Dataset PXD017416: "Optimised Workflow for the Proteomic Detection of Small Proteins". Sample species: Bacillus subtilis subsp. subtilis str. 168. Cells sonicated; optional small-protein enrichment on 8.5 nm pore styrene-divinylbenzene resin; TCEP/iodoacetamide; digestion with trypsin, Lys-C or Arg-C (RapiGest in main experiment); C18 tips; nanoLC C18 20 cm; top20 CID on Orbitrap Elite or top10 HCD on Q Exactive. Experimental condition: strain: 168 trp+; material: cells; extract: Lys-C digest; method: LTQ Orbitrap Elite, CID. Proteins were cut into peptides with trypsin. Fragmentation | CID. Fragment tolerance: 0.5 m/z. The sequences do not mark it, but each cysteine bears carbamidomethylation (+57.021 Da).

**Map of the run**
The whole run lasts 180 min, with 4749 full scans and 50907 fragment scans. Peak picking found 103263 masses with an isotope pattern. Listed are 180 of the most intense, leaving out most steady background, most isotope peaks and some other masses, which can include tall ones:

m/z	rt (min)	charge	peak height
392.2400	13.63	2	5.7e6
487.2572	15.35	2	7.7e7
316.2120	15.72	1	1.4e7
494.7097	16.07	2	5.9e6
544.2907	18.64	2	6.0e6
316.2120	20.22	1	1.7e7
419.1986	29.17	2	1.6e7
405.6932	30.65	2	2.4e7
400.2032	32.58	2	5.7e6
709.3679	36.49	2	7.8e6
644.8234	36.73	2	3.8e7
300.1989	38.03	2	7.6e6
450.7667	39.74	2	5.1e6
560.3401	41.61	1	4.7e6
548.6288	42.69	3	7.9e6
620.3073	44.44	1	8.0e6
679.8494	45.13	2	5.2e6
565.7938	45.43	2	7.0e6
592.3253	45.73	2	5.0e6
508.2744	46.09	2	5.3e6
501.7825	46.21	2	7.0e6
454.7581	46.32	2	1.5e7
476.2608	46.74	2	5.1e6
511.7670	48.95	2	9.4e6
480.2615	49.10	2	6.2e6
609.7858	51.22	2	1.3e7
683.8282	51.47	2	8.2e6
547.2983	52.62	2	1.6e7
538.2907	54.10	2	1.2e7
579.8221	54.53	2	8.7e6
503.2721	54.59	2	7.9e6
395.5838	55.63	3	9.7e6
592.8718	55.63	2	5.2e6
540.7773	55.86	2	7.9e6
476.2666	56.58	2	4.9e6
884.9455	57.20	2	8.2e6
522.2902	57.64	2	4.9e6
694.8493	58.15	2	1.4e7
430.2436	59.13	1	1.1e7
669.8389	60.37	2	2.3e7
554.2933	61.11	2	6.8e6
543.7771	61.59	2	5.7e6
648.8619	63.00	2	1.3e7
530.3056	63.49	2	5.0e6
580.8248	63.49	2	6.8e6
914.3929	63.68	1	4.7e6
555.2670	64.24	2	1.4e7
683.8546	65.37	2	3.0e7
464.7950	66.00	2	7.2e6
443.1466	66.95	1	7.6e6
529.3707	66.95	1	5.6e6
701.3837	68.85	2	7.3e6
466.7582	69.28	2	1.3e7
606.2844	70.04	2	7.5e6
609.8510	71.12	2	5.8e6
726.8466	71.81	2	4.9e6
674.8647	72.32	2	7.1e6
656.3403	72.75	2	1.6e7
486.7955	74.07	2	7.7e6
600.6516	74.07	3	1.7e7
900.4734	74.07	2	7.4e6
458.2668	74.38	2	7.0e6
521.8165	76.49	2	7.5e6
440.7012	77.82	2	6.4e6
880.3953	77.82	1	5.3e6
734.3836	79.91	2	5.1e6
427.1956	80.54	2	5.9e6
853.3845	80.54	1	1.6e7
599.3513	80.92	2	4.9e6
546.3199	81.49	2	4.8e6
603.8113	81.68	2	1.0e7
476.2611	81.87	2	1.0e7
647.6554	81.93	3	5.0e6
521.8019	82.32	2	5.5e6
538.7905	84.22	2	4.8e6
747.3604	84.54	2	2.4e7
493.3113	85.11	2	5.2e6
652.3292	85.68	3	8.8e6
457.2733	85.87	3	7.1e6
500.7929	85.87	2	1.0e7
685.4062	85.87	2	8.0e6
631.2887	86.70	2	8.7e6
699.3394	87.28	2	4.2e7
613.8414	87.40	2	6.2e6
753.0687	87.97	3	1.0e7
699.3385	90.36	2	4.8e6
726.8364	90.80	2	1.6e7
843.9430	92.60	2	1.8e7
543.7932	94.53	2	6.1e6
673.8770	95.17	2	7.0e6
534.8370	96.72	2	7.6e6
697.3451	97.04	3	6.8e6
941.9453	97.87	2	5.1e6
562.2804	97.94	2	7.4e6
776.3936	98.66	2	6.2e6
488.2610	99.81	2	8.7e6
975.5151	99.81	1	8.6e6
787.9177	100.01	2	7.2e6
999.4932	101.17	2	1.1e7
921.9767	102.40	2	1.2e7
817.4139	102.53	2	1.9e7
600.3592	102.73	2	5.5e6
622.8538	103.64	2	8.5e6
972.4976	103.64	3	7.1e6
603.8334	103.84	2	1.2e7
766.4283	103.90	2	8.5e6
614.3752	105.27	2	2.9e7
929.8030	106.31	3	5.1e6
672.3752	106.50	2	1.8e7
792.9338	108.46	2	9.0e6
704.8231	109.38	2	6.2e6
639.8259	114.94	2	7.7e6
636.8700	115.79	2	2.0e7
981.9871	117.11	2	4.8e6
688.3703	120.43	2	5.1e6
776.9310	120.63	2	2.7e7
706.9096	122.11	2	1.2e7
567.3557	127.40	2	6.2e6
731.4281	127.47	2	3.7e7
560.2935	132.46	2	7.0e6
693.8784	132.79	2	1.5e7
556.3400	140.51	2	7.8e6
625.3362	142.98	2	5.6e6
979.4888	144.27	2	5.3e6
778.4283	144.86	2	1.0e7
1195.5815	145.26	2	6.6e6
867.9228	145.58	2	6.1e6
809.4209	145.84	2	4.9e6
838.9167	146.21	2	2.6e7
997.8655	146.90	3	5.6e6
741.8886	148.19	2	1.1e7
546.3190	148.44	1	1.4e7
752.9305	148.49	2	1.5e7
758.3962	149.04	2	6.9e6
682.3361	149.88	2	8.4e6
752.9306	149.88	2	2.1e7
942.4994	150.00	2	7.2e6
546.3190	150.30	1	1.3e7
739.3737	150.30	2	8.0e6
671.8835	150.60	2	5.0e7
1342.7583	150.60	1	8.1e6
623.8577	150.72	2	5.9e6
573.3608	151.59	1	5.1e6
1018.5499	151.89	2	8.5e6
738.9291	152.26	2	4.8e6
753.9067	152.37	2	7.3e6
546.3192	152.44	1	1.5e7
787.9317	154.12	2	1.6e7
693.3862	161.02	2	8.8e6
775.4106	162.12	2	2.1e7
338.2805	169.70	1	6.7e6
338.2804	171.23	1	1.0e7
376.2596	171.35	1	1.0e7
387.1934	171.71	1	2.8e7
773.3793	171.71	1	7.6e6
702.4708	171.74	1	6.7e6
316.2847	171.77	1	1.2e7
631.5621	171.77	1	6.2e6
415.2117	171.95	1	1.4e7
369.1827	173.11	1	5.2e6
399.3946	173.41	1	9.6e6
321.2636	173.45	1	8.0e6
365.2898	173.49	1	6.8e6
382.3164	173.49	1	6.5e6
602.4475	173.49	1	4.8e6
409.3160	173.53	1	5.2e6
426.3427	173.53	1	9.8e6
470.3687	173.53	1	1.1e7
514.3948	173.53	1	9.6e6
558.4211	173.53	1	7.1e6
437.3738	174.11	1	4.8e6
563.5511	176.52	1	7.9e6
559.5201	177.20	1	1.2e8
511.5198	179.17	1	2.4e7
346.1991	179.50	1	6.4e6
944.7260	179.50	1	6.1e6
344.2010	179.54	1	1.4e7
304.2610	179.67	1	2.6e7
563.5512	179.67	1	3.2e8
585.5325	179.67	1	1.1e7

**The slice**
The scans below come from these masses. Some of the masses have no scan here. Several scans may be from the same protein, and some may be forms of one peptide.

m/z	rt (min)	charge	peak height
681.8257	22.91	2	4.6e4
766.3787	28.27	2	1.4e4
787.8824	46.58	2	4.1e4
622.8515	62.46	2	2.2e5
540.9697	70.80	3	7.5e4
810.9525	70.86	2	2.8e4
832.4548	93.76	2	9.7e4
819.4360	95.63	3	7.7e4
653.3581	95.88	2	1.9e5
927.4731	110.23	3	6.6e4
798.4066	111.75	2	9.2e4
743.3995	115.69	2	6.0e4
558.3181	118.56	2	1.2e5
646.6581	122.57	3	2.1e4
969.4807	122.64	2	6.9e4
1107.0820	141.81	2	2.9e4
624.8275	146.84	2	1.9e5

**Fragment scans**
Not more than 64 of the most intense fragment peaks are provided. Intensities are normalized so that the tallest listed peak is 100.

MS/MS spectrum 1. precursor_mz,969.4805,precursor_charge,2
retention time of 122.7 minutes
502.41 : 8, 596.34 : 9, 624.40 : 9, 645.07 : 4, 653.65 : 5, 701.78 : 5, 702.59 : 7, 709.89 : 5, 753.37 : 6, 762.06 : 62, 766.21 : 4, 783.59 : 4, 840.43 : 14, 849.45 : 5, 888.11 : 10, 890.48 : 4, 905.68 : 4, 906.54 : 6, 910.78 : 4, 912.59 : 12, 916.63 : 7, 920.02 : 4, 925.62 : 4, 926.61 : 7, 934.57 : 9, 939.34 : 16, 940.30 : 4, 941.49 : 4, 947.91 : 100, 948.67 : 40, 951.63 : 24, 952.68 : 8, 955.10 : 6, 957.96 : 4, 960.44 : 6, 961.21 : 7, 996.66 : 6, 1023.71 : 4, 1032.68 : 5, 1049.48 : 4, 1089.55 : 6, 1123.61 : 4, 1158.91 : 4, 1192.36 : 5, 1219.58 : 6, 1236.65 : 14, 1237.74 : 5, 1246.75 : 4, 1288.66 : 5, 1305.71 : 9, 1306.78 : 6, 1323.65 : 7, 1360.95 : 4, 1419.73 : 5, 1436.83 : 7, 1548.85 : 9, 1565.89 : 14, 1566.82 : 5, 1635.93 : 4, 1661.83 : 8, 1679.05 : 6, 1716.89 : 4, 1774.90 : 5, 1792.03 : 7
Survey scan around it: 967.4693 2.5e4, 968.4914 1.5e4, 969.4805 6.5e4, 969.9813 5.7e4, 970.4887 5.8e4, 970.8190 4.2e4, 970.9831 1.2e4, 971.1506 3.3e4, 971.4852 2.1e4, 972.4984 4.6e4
Top candidate: (carb)-AWDNRYGCGLSIELLK
Estimated confidence: 0.85
Marked peaks:
* 702.59 = y6
* 1032.68 = y9
* 762.06 = y13++
* 912.59 = y15++
* 849.45 = b6
* 906.54 = b7
* 1123.61 = b9
* 1236.65 = b10
* 1323.65 = b11
* 1436.83 = b12
* 1565.89 = b13
* 1792.03 = b15
* 1049.48 = b8-NH3
* 1219.58 = b10-NH3
* 1305.71 = b11-H2O
* 1419.73 = b12-NH3
* 1548.85 = b13-NH3
* 1661.83 = b14-NH3
* 1774.90 = b15-NH3
* 1237.74 = b10 M+1
* 1566.82 = b13 M+1

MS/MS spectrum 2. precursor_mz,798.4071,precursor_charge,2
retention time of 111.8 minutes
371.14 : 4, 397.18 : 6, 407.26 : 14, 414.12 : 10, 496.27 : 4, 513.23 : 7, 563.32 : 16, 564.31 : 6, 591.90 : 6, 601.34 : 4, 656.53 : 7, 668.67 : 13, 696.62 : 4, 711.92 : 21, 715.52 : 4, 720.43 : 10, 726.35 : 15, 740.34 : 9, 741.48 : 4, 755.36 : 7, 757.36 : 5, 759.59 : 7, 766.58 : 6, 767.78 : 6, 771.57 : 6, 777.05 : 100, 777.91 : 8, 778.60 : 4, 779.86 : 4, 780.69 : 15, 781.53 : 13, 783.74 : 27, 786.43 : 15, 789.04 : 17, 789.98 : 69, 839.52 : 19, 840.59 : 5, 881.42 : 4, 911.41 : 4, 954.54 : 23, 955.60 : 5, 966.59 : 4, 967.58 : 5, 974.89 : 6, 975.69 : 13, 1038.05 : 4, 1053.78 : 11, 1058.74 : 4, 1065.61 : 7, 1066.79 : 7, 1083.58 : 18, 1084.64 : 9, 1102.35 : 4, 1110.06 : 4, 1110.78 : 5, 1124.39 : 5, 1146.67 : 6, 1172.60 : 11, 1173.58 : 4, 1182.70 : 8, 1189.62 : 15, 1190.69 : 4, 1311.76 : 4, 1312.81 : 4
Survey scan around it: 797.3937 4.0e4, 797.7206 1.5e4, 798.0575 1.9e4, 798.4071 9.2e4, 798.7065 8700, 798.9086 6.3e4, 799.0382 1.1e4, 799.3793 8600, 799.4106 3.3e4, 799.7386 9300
Top candidate: (carb)-LQEVEDLYRPYK
Estimated confidence: 0.85
Marked peaks:
* 407.26 = y3
* 563.32 = y4
* 726.35 = y5
* 839.52 = y6
* 954.54 = y7
* 1083.58 = y8
* 1182.70 = y9
* 591.90 = y9++
* 1311.76 = y10
* 656.53 = y10++
* 720.43 = y11++
* 414.12 = b3
* 513.23 = b4
* 757.36 = b6
* 1189.62 = b9
* 1065.61 = y8-H2O
* 397.18 = b3-NH3
* 496.27 = b4-NH3
* 740.34 = b6-NH3
* 1172.60 = b9-NH3
* 564.31 = y4 M+1
* 741.48 = b6-NH3 M+1
* 840.59 = y6 M+1
* 955.60 = y7 M+1
* 1084.64 = y8 M+1
* 1173.58 = b9-NH3 M+1
* 1190.69 = b9 M+1
* 1312.81 = y10 M+1

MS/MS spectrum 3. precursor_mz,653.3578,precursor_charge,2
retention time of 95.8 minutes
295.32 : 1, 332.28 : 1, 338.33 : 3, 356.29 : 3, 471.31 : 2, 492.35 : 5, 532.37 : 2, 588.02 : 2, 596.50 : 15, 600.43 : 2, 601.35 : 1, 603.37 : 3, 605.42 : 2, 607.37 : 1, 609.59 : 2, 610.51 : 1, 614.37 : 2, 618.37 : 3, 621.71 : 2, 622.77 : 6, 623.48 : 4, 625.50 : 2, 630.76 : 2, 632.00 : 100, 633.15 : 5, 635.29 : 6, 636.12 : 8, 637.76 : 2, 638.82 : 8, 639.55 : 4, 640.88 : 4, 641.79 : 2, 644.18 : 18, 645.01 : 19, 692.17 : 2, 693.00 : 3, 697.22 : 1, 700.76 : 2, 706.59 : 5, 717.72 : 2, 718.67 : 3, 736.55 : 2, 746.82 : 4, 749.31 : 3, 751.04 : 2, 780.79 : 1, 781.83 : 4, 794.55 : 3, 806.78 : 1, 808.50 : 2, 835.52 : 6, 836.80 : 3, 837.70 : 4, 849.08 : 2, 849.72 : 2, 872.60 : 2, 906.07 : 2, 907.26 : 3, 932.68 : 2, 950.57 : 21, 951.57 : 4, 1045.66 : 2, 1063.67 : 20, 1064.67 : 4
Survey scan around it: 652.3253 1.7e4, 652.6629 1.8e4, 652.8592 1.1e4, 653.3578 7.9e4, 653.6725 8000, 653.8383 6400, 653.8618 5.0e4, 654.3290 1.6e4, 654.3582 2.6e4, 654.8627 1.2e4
Top candidate: (carb)-AKLDETLTMLK
Estimated confidence: 0.80
Marked peaks:
* 492.35 = y4
* 706.59 = y6
* 835.52 = y7
* 950.57 = y8
* 1063.67 = y9
* 532.37 = y9++
* 596.50 = y10++
* 356.29 = b3
* 471.31 = b4
* 338.33 = b3-H2O
* 644.18 = precursor-H2O++
* 951.57 = y8 M+1
* 1064.67 = y9 M+1

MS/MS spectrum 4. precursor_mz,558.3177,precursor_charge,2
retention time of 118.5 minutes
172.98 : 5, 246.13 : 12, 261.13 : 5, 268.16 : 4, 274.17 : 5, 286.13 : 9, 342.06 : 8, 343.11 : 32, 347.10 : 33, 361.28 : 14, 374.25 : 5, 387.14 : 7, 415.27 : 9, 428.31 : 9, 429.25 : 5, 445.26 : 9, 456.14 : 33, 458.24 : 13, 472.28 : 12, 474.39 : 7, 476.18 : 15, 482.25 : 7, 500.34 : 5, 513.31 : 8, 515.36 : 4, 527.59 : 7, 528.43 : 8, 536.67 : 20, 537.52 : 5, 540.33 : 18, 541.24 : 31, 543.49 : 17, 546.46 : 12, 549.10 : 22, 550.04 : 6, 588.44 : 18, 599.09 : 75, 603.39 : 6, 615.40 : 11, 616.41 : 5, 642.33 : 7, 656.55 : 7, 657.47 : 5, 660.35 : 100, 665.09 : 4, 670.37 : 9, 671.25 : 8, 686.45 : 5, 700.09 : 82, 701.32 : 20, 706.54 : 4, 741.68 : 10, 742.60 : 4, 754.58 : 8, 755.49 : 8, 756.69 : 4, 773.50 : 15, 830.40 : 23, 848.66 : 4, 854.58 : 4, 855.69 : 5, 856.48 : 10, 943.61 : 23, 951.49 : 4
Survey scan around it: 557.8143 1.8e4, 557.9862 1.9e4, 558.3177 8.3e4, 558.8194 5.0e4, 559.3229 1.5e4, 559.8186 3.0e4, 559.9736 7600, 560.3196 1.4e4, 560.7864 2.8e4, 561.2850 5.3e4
Top candidate: (carb)-ELGIGEITLK
Estimated confidence: 0.90
Marked peaks:
* 361.28 = y3
* 474.39 = y4
* 603.39 = y5
* 660.35 = y6
* 773.50 = y7
* 830.40 = y8
* 943.61 = y9
* 472.28 = y9++
* 172.98 = b1
* 286.13 = b2
* 343.11 = b3
* 456.14 = b4
* 513.31 = b5
* 856.48 = b8
* 268.16 = b2-H2O
* 951.49 = b9-H2O
* 428.31 = a4

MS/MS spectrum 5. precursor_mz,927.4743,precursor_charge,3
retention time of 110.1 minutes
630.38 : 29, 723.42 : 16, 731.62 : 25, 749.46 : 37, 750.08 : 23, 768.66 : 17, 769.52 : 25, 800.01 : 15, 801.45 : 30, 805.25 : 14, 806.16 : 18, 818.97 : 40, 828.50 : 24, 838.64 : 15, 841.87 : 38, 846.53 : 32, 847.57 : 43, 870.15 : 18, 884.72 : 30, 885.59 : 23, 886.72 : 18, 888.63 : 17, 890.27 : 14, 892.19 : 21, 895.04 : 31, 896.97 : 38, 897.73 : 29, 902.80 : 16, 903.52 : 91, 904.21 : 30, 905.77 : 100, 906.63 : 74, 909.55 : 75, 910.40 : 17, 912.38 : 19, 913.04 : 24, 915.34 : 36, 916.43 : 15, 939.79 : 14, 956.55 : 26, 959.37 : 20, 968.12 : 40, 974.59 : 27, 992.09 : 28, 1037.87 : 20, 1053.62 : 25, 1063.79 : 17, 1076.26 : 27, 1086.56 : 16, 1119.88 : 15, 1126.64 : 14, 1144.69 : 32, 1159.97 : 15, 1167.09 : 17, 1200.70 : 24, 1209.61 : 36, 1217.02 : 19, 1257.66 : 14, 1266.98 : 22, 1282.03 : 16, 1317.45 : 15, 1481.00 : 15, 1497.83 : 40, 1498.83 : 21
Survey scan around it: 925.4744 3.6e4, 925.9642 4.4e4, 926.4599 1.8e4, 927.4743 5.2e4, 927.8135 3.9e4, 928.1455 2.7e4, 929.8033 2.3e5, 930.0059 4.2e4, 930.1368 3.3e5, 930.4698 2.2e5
Top candidate: TAAHTIQPDIAFGVDVGIAGDTPGISEK
Estimated confidence: 0.99
Marked peaks:
* 630.38 = y6
* 731.62 = y7
* 846.53 = y8
* 903.52 = y9
* 974.59 = y10
* 1144.69 = y12
* 723.42 = b7
* 769.52 = b15++
* 818.97 = b16++
* 847.57 = b17++
* 904.21 = b18++
* 939.79 = b19++
* 968.12 = b20++
* 1076.26 = b22++
* 1209.61 = b25++
* 828.50 = y8-H2O
* 956.55 = y10-H2O
* 1126.64 = y12-H2O
* 838.64 = b17-H2O++
* 895.04 = b18-H2O++
* 1200.70 = y24++ or b25-H2O++

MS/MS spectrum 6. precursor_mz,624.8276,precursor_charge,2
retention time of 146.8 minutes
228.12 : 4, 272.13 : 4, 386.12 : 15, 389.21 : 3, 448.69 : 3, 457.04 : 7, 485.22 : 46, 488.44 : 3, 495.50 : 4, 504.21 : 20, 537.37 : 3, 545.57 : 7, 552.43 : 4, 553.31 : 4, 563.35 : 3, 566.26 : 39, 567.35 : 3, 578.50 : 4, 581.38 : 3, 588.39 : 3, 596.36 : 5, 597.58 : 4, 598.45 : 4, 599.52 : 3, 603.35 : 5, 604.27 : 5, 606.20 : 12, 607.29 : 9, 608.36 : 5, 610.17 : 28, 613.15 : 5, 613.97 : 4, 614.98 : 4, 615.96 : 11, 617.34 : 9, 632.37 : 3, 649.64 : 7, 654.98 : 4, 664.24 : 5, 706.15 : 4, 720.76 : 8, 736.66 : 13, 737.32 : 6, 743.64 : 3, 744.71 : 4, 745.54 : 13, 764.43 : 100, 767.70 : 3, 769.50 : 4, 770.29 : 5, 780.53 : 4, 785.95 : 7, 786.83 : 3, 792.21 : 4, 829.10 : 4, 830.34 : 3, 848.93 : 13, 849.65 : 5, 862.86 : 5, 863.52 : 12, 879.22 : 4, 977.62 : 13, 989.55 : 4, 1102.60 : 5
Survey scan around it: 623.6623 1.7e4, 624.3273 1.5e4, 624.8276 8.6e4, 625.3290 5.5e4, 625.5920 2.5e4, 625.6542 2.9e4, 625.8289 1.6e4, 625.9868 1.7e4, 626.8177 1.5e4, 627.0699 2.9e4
Top candidate: (carb)-DINVFIDELK
Estimated confidence: 0.85
Marked peaks:
* 389.21 = y3
* 504.21 = y4
* 617.34 = y5
* 764.43 = y6
* 863.52 = y7
* 977.62 = y8
* 272.13 = b2
* 386.12 = b3
* 485.22 = b4
* 632.37 = b5
* 745.54 = b6
* 989.55 = b8
* 1102.60 = b9
* 604.27 = a5
* 615.96 = precursor-H2O++

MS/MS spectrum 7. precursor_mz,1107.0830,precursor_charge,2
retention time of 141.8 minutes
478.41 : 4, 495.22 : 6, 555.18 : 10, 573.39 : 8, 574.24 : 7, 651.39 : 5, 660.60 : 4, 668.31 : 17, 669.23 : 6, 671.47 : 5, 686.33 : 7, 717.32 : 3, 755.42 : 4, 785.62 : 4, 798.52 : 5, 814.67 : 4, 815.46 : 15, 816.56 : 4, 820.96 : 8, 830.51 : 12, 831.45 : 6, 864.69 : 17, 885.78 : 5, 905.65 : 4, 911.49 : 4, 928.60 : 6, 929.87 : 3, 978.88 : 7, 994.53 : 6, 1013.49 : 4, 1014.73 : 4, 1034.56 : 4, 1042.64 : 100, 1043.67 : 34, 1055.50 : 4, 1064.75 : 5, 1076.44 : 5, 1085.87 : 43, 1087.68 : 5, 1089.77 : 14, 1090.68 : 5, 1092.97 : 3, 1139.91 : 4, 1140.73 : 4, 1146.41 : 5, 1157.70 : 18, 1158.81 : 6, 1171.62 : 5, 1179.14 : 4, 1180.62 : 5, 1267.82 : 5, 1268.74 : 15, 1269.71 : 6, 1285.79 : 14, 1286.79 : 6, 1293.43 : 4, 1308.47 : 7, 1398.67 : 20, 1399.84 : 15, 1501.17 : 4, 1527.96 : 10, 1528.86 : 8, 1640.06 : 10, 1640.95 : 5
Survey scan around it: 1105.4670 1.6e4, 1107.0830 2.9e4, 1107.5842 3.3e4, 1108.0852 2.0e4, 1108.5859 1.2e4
Top candidate: (carb)-TILDSLEIQDPDLAEEIKK
Estimated confidence: 0.85
Marked peaks:
* 830.51 = y7
* 1042.64 = y9
* 1157.70 = y10
* 1285.79 = y11
* 1398.67 = y12
* 1527.96 = y13
* 864.69 = y15++
* 573.39 = b5
* 686.33 = b6
* 815.46 = b7
* 1171.62 = b10
* 1268.74 = b11
* 1267.82 = y11-H2O
* 668.31 = b6-H2O
* 669.23 = b6-H2O M+1
* 816.56 = b7 M+1
* 831.45 = y7 M+1
* 1043.67 = y9 M+1
* 1158.81 = y10 M+1
* 1269.71 = b11 M+1
* 1286.79 = y11 M+1
* 1399.84 = y12 M+1
* 1528.86 = y13 M+1

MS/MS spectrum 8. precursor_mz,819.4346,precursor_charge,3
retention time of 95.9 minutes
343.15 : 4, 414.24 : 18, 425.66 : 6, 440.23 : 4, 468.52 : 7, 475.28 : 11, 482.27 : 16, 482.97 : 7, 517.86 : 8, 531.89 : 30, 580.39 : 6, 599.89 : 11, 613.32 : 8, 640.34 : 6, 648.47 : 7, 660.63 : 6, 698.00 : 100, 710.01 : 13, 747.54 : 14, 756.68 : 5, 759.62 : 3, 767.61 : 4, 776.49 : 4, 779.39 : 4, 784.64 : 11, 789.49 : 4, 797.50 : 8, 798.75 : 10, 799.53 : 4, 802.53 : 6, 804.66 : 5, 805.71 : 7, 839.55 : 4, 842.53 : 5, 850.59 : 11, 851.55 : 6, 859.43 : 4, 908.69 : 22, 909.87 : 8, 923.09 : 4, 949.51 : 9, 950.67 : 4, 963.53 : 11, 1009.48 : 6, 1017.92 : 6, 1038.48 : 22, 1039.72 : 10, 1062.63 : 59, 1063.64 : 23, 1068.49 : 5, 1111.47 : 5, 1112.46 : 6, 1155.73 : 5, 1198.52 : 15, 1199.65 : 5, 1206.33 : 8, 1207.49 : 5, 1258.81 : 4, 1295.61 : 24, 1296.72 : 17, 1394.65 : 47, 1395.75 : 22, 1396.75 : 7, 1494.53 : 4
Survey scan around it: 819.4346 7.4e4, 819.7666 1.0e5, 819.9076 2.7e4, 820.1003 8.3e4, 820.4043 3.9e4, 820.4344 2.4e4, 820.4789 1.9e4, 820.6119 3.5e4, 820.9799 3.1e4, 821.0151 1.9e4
Top candidate: IGIRPGQQIVPVCPFTTMANEK
Estimated confidence: 0.90
Marked peaks:
* 1038.48 = y9
* 1198.52 = y10
* 599.89 = y10++
* 1394.65 = y12
* 698.00 = y12++
* 747.54 = y13++
* 440.23 = b4
* 850.59 = b8
* 963.53 = b9
* 482.27 = b9++
* 1062.63 = b10
* 531.89 = b10++
* 580.39 = b11++
* 1258.81 = b12
* 710.01 = b13++
* 1155.73 = b21++
* 640.34 = y11-H2O++
* 923.09 = y16-H2O++
* 851.55 = b8 M+1
* 1063.64 = b10 M+1
* 1199.65 = y10 M+1
* 1395.75 = y12 M+1

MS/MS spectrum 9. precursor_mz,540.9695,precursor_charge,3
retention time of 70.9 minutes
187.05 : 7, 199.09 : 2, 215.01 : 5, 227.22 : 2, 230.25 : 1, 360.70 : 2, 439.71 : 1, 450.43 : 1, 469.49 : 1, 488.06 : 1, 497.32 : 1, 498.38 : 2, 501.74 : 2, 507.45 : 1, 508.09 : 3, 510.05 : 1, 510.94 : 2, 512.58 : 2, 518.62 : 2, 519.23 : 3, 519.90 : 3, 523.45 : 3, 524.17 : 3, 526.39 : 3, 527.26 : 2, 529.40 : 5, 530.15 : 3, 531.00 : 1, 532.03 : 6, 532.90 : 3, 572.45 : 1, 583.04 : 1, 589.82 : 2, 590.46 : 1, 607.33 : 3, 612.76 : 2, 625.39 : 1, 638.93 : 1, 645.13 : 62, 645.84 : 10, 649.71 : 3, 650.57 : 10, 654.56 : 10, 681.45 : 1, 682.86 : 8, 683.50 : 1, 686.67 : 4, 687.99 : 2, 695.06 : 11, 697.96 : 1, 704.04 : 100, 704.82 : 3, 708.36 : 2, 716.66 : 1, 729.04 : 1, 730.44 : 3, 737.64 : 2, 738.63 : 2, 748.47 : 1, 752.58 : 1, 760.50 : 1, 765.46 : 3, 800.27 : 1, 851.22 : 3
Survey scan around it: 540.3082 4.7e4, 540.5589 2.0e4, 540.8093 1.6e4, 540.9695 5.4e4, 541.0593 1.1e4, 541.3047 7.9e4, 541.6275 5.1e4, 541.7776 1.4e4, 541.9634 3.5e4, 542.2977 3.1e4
Top candidate: TIVENGEIGTPHLLK
Estimated confidence: 0.99
Marked peaks:
* 607.33 = y5
* 708.36 = y6
* 765.46 = y7
* 589.82 = y11++
* 654.56 = y12++
* 704.04 = y13++
* 215.01 = b2
* 695.06 = y13-H2O++
* 645.84 = y12-NH3++ or y12-H2O++

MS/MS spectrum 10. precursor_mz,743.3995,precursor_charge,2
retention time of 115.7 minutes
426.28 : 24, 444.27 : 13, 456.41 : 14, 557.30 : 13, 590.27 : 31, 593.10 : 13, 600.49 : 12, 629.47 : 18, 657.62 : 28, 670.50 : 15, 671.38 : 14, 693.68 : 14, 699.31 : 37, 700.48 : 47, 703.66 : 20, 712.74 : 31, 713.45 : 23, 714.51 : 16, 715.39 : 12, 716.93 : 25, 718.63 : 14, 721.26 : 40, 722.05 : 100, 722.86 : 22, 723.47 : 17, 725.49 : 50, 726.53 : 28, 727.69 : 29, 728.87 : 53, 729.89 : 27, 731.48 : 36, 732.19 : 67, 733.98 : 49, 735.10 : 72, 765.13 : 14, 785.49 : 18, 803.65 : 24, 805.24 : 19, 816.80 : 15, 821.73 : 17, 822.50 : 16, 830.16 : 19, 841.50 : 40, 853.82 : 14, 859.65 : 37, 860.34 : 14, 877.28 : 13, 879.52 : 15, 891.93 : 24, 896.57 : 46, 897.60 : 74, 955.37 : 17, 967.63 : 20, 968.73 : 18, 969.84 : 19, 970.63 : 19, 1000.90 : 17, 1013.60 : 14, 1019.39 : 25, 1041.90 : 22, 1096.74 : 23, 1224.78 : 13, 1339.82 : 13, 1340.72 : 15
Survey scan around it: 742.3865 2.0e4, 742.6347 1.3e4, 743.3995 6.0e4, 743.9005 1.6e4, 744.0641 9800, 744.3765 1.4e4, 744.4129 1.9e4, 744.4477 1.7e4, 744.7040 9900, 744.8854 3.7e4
Top candidate: (carb)-EEVIRLIAEQDK
Estimated confidence: 0.75
Marked peaks:
* 590.27 = y5
* 593.10 = y10++
* 657.62 = y11++
* 670.50 = b5
* 896.57 = b7
* 967.63 = b8
* 1096.74 = b9
* 1224.78 = b10
* 1339.82 = b11
* 879.52 = b7-NH3
* 733.98 = precursor-H2O++

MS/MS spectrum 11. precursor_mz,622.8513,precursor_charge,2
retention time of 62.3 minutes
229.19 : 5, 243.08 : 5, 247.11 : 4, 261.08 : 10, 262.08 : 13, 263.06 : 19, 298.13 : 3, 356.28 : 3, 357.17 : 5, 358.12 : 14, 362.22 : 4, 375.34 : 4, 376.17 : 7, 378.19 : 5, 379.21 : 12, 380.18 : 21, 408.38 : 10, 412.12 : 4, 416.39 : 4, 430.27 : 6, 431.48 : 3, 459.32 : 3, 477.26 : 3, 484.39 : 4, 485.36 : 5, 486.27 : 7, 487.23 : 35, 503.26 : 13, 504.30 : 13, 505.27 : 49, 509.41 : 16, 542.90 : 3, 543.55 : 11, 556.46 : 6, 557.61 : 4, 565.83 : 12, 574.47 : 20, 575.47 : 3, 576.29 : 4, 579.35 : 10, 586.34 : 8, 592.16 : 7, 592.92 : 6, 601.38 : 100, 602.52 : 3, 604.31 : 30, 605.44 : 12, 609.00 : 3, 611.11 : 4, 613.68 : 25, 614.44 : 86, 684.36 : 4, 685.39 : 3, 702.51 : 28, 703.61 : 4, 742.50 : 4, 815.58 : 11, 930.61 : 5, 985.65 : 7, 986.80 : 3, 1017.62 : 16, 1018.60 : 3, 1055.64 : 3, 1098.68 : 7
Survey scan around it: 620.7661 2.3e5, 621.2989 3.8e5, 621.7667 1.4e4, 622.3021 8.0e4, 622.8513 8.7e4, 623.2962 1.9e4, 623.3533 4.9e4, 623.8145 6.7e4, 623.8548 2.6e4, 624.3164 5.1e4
Top candidate: (carb)-AISDIQASRIK
Estimated confidence: 0.90
Marked peaks:
* 416.39 = y3
* 503.26 = y4
* 574.47 = y5
* 702.51 = y6
* 815.58 = y7
* 408.38 = y7++
* 930.61 = y8
* 1017.62 = y9
* 509.41 = y9++
* 565.83 = y10++
* 430.27 = b4
* 742.50 = b7
* 985.65 = b9
* 1098.68 = b10
* 485.36 = y4-H2O
* 556.46 = y5-H2O
* 613.68 = precursor-H2O++
* 575.47 = y5 M+1
* 703.61 = y6 M+1
* 986.80 = b9 M+1
* 1018.60 = y9 M+1

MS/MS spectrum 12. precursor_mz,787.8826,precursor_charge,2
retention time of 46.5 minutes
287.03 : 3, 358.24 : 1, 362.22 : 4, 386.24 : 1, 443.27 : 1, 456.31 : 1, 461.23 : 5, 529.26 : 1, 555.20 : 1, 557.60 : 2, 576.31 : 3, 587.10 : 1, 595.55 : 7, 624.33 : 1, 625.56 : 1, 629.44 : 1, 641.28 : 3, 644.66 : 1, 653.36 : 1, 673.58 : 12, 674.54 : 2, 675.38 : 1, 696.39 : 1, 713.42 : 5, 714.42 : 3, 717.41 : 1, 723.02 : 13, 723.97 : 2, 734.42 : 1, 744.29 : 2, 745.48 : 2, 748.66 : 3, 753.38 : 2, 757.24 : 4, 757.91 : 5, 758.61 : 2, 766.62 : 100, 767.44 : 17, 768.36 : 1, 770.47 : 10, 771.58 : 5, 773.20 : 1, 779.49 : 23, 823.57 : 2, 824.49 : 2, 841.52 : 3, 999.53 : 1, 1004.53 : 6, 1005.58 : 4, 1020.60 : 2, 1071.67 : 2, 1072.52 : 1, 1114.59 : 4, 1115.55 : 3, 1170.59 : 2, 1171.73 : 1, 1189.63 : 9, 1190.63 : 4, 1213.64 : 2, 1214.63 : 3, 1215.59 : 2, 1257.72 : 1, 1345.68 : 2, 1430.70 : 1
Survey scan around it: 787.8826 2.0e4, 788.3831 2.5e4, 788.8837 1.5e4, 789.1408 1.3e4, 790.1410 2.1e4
Top candidate: (carb)-SVGVGQYQHDVSQK
Estimated confidence: 0.85
Marked peaks:
* 362.22 = y3
* 461.23 = y4
* 576.31 = y5
* 713.42 = y6
* 841.52 = y7
* 1004.53 = y8
* 1189.63 = y10
* 595.55 = y10++
* 673.58 = y12++
* 723.02 = y13++
* 287.03 = b3
* 734.42 = b7
* 999.53 = b9
* 1213.64 = b11
* 823.57 = y7-H2O
* 1005.58 = y8 M+1
* 1190.63 = y10 M+1

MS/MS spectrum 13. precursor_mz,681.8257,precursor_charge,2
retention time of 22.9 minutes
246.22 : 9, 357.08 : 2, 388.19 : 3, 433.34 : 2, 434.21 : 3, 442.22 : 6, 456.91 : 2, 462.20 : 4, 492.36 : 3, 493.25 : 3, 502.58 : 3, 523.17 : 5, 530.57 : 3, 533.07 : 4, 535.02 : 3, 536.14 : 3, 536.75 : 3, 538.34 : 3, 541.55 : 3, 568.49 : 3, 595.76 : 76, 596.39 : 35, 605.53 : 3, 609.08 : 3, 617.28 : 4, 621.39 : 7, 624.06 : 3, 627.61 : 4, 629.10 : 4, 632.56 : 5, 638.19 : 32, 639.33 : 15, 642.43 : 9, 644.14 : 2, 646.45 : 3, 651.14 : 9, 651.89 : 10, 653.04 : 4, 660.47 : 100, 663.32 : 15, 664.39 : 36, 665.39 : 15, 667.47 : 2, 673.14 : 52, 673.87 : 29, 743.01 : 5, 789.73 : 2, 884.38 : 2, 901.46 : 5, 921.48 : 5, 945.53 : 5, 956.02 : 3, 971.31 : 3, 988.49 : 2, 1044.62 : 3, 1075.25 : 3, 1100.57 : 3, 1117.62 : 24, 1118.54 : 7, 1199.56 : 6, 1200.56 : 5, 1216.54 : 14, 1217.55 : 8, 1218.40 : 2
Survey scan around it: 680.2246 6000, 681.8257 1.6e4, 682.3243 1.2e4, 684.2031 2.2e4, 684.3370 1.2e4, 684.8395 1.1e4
Top candidate: (carb)-ELRNQGCSEVK
Estimated confidence: 0.85
Marked peaks:
* 246.22 = y2
* 462.20 = y4
* 921.48 = y8
* 595.76 = y10++
* 442.22 = b3
* 901.46 = b7
* 988.49 = b8
* 1117.62 = b9
* 1216.54 = b10
* 538.34 = b4-H2O
* 884.38 = b7-NH3
* 1100.57 = b9-NH3
* 1199.56 = b10-NH3
* 673.14 = precursor-H2O++
* 1118.54 = b9 M+1
* 1200.56 = b10-NH3 M+1
* 1217.55 = b10 M+1

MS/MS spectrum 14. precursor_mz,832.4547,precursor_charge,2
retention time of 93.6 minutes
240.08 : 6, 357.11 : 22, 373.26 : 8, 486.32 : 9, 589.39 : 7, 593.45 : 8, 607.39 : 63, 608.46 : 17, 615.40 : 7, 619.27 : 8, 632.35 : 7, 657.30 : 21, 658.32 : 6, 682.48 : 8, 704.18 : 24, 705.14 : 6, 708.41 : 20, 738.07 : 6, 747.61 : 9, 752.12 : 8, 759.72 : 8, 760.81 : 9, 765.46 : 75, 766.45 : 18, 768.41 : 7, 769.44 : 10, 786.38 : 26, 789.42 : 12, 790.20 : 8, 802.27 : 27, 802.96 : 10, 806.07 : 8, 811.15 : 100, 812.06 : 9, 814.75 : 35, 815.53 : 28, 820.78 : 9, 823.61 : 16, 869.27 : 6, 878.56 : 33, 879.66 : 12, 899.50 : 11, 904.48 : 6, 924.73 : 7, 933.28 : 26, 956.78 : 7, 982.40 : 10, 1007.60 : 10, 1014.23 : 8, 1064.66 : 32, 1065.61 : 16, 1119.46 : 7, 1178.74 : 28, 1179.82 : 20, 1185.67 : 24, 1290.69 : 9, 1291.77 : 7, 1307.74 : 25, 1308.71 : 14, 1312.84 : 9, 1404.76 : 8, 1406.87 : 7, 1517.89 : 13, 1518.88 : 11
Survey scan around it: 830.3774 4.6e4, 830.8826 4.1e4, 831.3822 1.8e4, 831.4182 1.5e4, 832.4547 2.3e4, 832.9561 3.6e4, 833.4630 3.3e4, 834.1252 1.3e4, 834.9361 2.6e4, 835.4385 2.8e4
Against scan 9, the neutral mass is about 43.01 Da heavier. Shared peaks include scan 9's y5, y6, y7 and y13++.
Top candidate: (carb)-TIVENGEIGTPHLLK
Estimated confidence: 0.90
Marked peaks:
* 373.26 = y3
* 607.39 = y5
* 708.41 = y6
* 765.46 = y7
* 878.56 = y8
* 1007.60 = y9
* 1064.66 = y10
* 1178.74 = y11
* 1307.74 = y12
* 1406.87 = y13
* 704.18 = y13++
* 357.11 = b3
* 486.32 = b4
* 657.30 = b6
* 786.38 = b7
* 899.50 = b8
* 1404.76 = b13
* 1517.89 = b14
* 589.39 = y5-H2O
* 1290.69 = y12-NH3
* 240.08 = b2-H2O
* 768.41 = b7-H2O
* 769.44 = b7-NH3
* 823.61 = precursor-H2O++
* 608.46 = y5 M+1
* 658.32 = b6 M+1
* 766.45 = y7 M+1
* 879.66 = y8 M+1
* 1065.61 = y10 M+1
* 1179.82 = y11 M+1
* 1308.71 = y12 M+1
* 1518.88 = b14 M+1

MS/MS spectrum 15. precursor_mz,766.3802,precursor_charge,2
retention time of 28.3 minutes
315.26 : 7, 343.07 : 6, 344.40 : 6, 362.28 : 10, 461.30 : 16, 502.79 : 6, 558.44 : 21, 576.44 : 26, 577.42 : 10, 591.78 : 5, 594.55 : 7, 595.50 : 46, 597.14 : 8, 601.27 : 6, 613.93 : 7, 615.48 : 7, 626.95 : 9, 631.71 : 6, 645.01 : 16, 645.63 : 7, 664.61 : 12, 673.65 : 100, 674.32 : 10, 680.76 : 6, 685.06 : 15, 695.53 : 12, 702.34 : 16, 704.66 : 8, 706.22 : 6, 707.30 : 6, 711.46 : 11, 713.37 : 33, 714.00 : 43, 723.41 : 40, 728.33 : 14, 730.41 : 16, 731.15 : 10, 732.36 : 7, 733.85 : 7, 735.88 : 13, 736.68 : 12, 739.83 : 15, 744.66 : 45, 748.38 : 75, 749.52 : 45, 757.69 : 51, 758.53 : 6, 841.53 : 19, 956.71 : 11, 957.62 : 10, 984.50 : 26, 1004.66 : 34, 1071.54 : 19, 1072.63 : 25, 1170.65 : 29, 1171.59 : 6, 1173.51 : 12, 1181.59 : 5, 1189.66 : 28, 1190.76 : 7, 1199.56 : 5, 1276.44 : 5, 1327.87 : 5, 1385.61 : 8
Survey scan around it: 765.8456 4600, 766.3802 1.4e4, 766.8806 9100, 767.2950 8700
Against scan 12, this peptide measures about 43.00 Da lighter. Recurring here: scan 12's y4, y5, y6, y7, y8, y10, y10++ and y12++. Shifted by that mass: that scan's b11 to 1170.65.
Top candidate: SVGVGQYQHDVSQK
Estimated confidence: 0.99
Marked peaks:
* 362.28 = y3
* 461.30 = y4
* 576.44 = y5
* 713.37 = y6
* 841.53 = y7
* 1004.66 = y8
* 502.79 = y8++
* 1189.66 = y10
* 595.50 = y10++
* 645.01 = y11++
* 673.65 = y12++
* 1071.54 = b10
* 1170.65 = b11
* 1385.61 = b13
* 344.40 = y3-H2O
* 695.53 = y6-H2O
* 1327.87 = y12-H2O
* 664.61 = y12-H2O++
* 714.00 = y13-H2O++
* 674.32 = b7-NH3
* 315.26 = a4
* 757.69 = precursor-H2O++
* 577.42 = y5 M+1
* 1190.76 = y10 M+1

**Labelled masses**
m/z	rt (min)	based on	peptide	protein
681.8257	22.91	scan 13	(carb)-ELRNQGCSEVK	nrdR
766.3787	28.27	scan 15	SVGVGQYQHDVSQK	ydcI
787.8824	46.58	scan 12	(carb)-SVGVGQYQHDVSQK	ydcI
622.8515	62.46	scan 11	(carb)-AISDIQASRIK	yrbE
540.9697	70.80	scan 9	TIVENGEIGTPHLLK	yrbE
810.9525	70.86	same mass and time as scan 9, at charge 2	TIVENGEIGTPHLLK	yrbE
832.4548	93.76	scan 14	(carb)-TIVENGEIGTPHLLK	yrbE
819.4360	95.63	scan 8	IGIRPGQQIVPVCPFTTMANEK	ytoP
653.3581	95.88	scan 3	(carb)-AKLDETLTMLK (uncertain)	ysdC, if the peptide is right
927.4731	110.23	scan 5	TAAHTIQPDIAFGVDVGIAGDTPGISEK	ysdC
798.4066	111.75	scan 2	(carb)-LQEVEDLYRPYK	ydcI
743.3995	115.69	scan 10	(carb)-EEVIRLIAEQDK (uncertain)	ydcI, if the peptide is right
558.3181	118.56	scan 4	(carb)-ELGIGEITLK	ydcI
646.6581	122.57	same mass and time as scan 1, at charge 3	(carb)-AWDNRYGCGLSIELLK	ytoP
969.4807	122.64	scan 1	(carb)-AWDNRYGCGLSIELLK	ytoP
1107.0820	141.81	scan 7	(carb)-TILDSLEIQDPDLAEEIKK	fliG
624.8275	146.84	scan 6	(carb)-DINVFIDELK	nrdR

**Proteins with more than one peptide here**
- Scans 1 and 8: 2 peptides of Putative aminopeptidase YtoP (ytoP, O34924). These scans cover residues 151-172 and 178-193 of its 357 residues.
- Scans 2, 4, 12 and 15: 3 peptides of Uncharacterized protein YdcI (ydcI, O31489). These scans cover residues 98-109, 459-472 and 605-614 of its 719 residues. Scan 10 may belong here too.
- Scans 6 and 13: 2 peptides of Transcriptional repressor NrdR (nrdR, Q45549). These scans cover residues 94-104 and 136-145 of its 152 residues.
- Scans 9, 11 and 14: 2 peptides of Uncharacterized oxidoreductase YrbE (yrbE, O05389). These scans cover residues 33-43 and 137-151 of its 341 residues.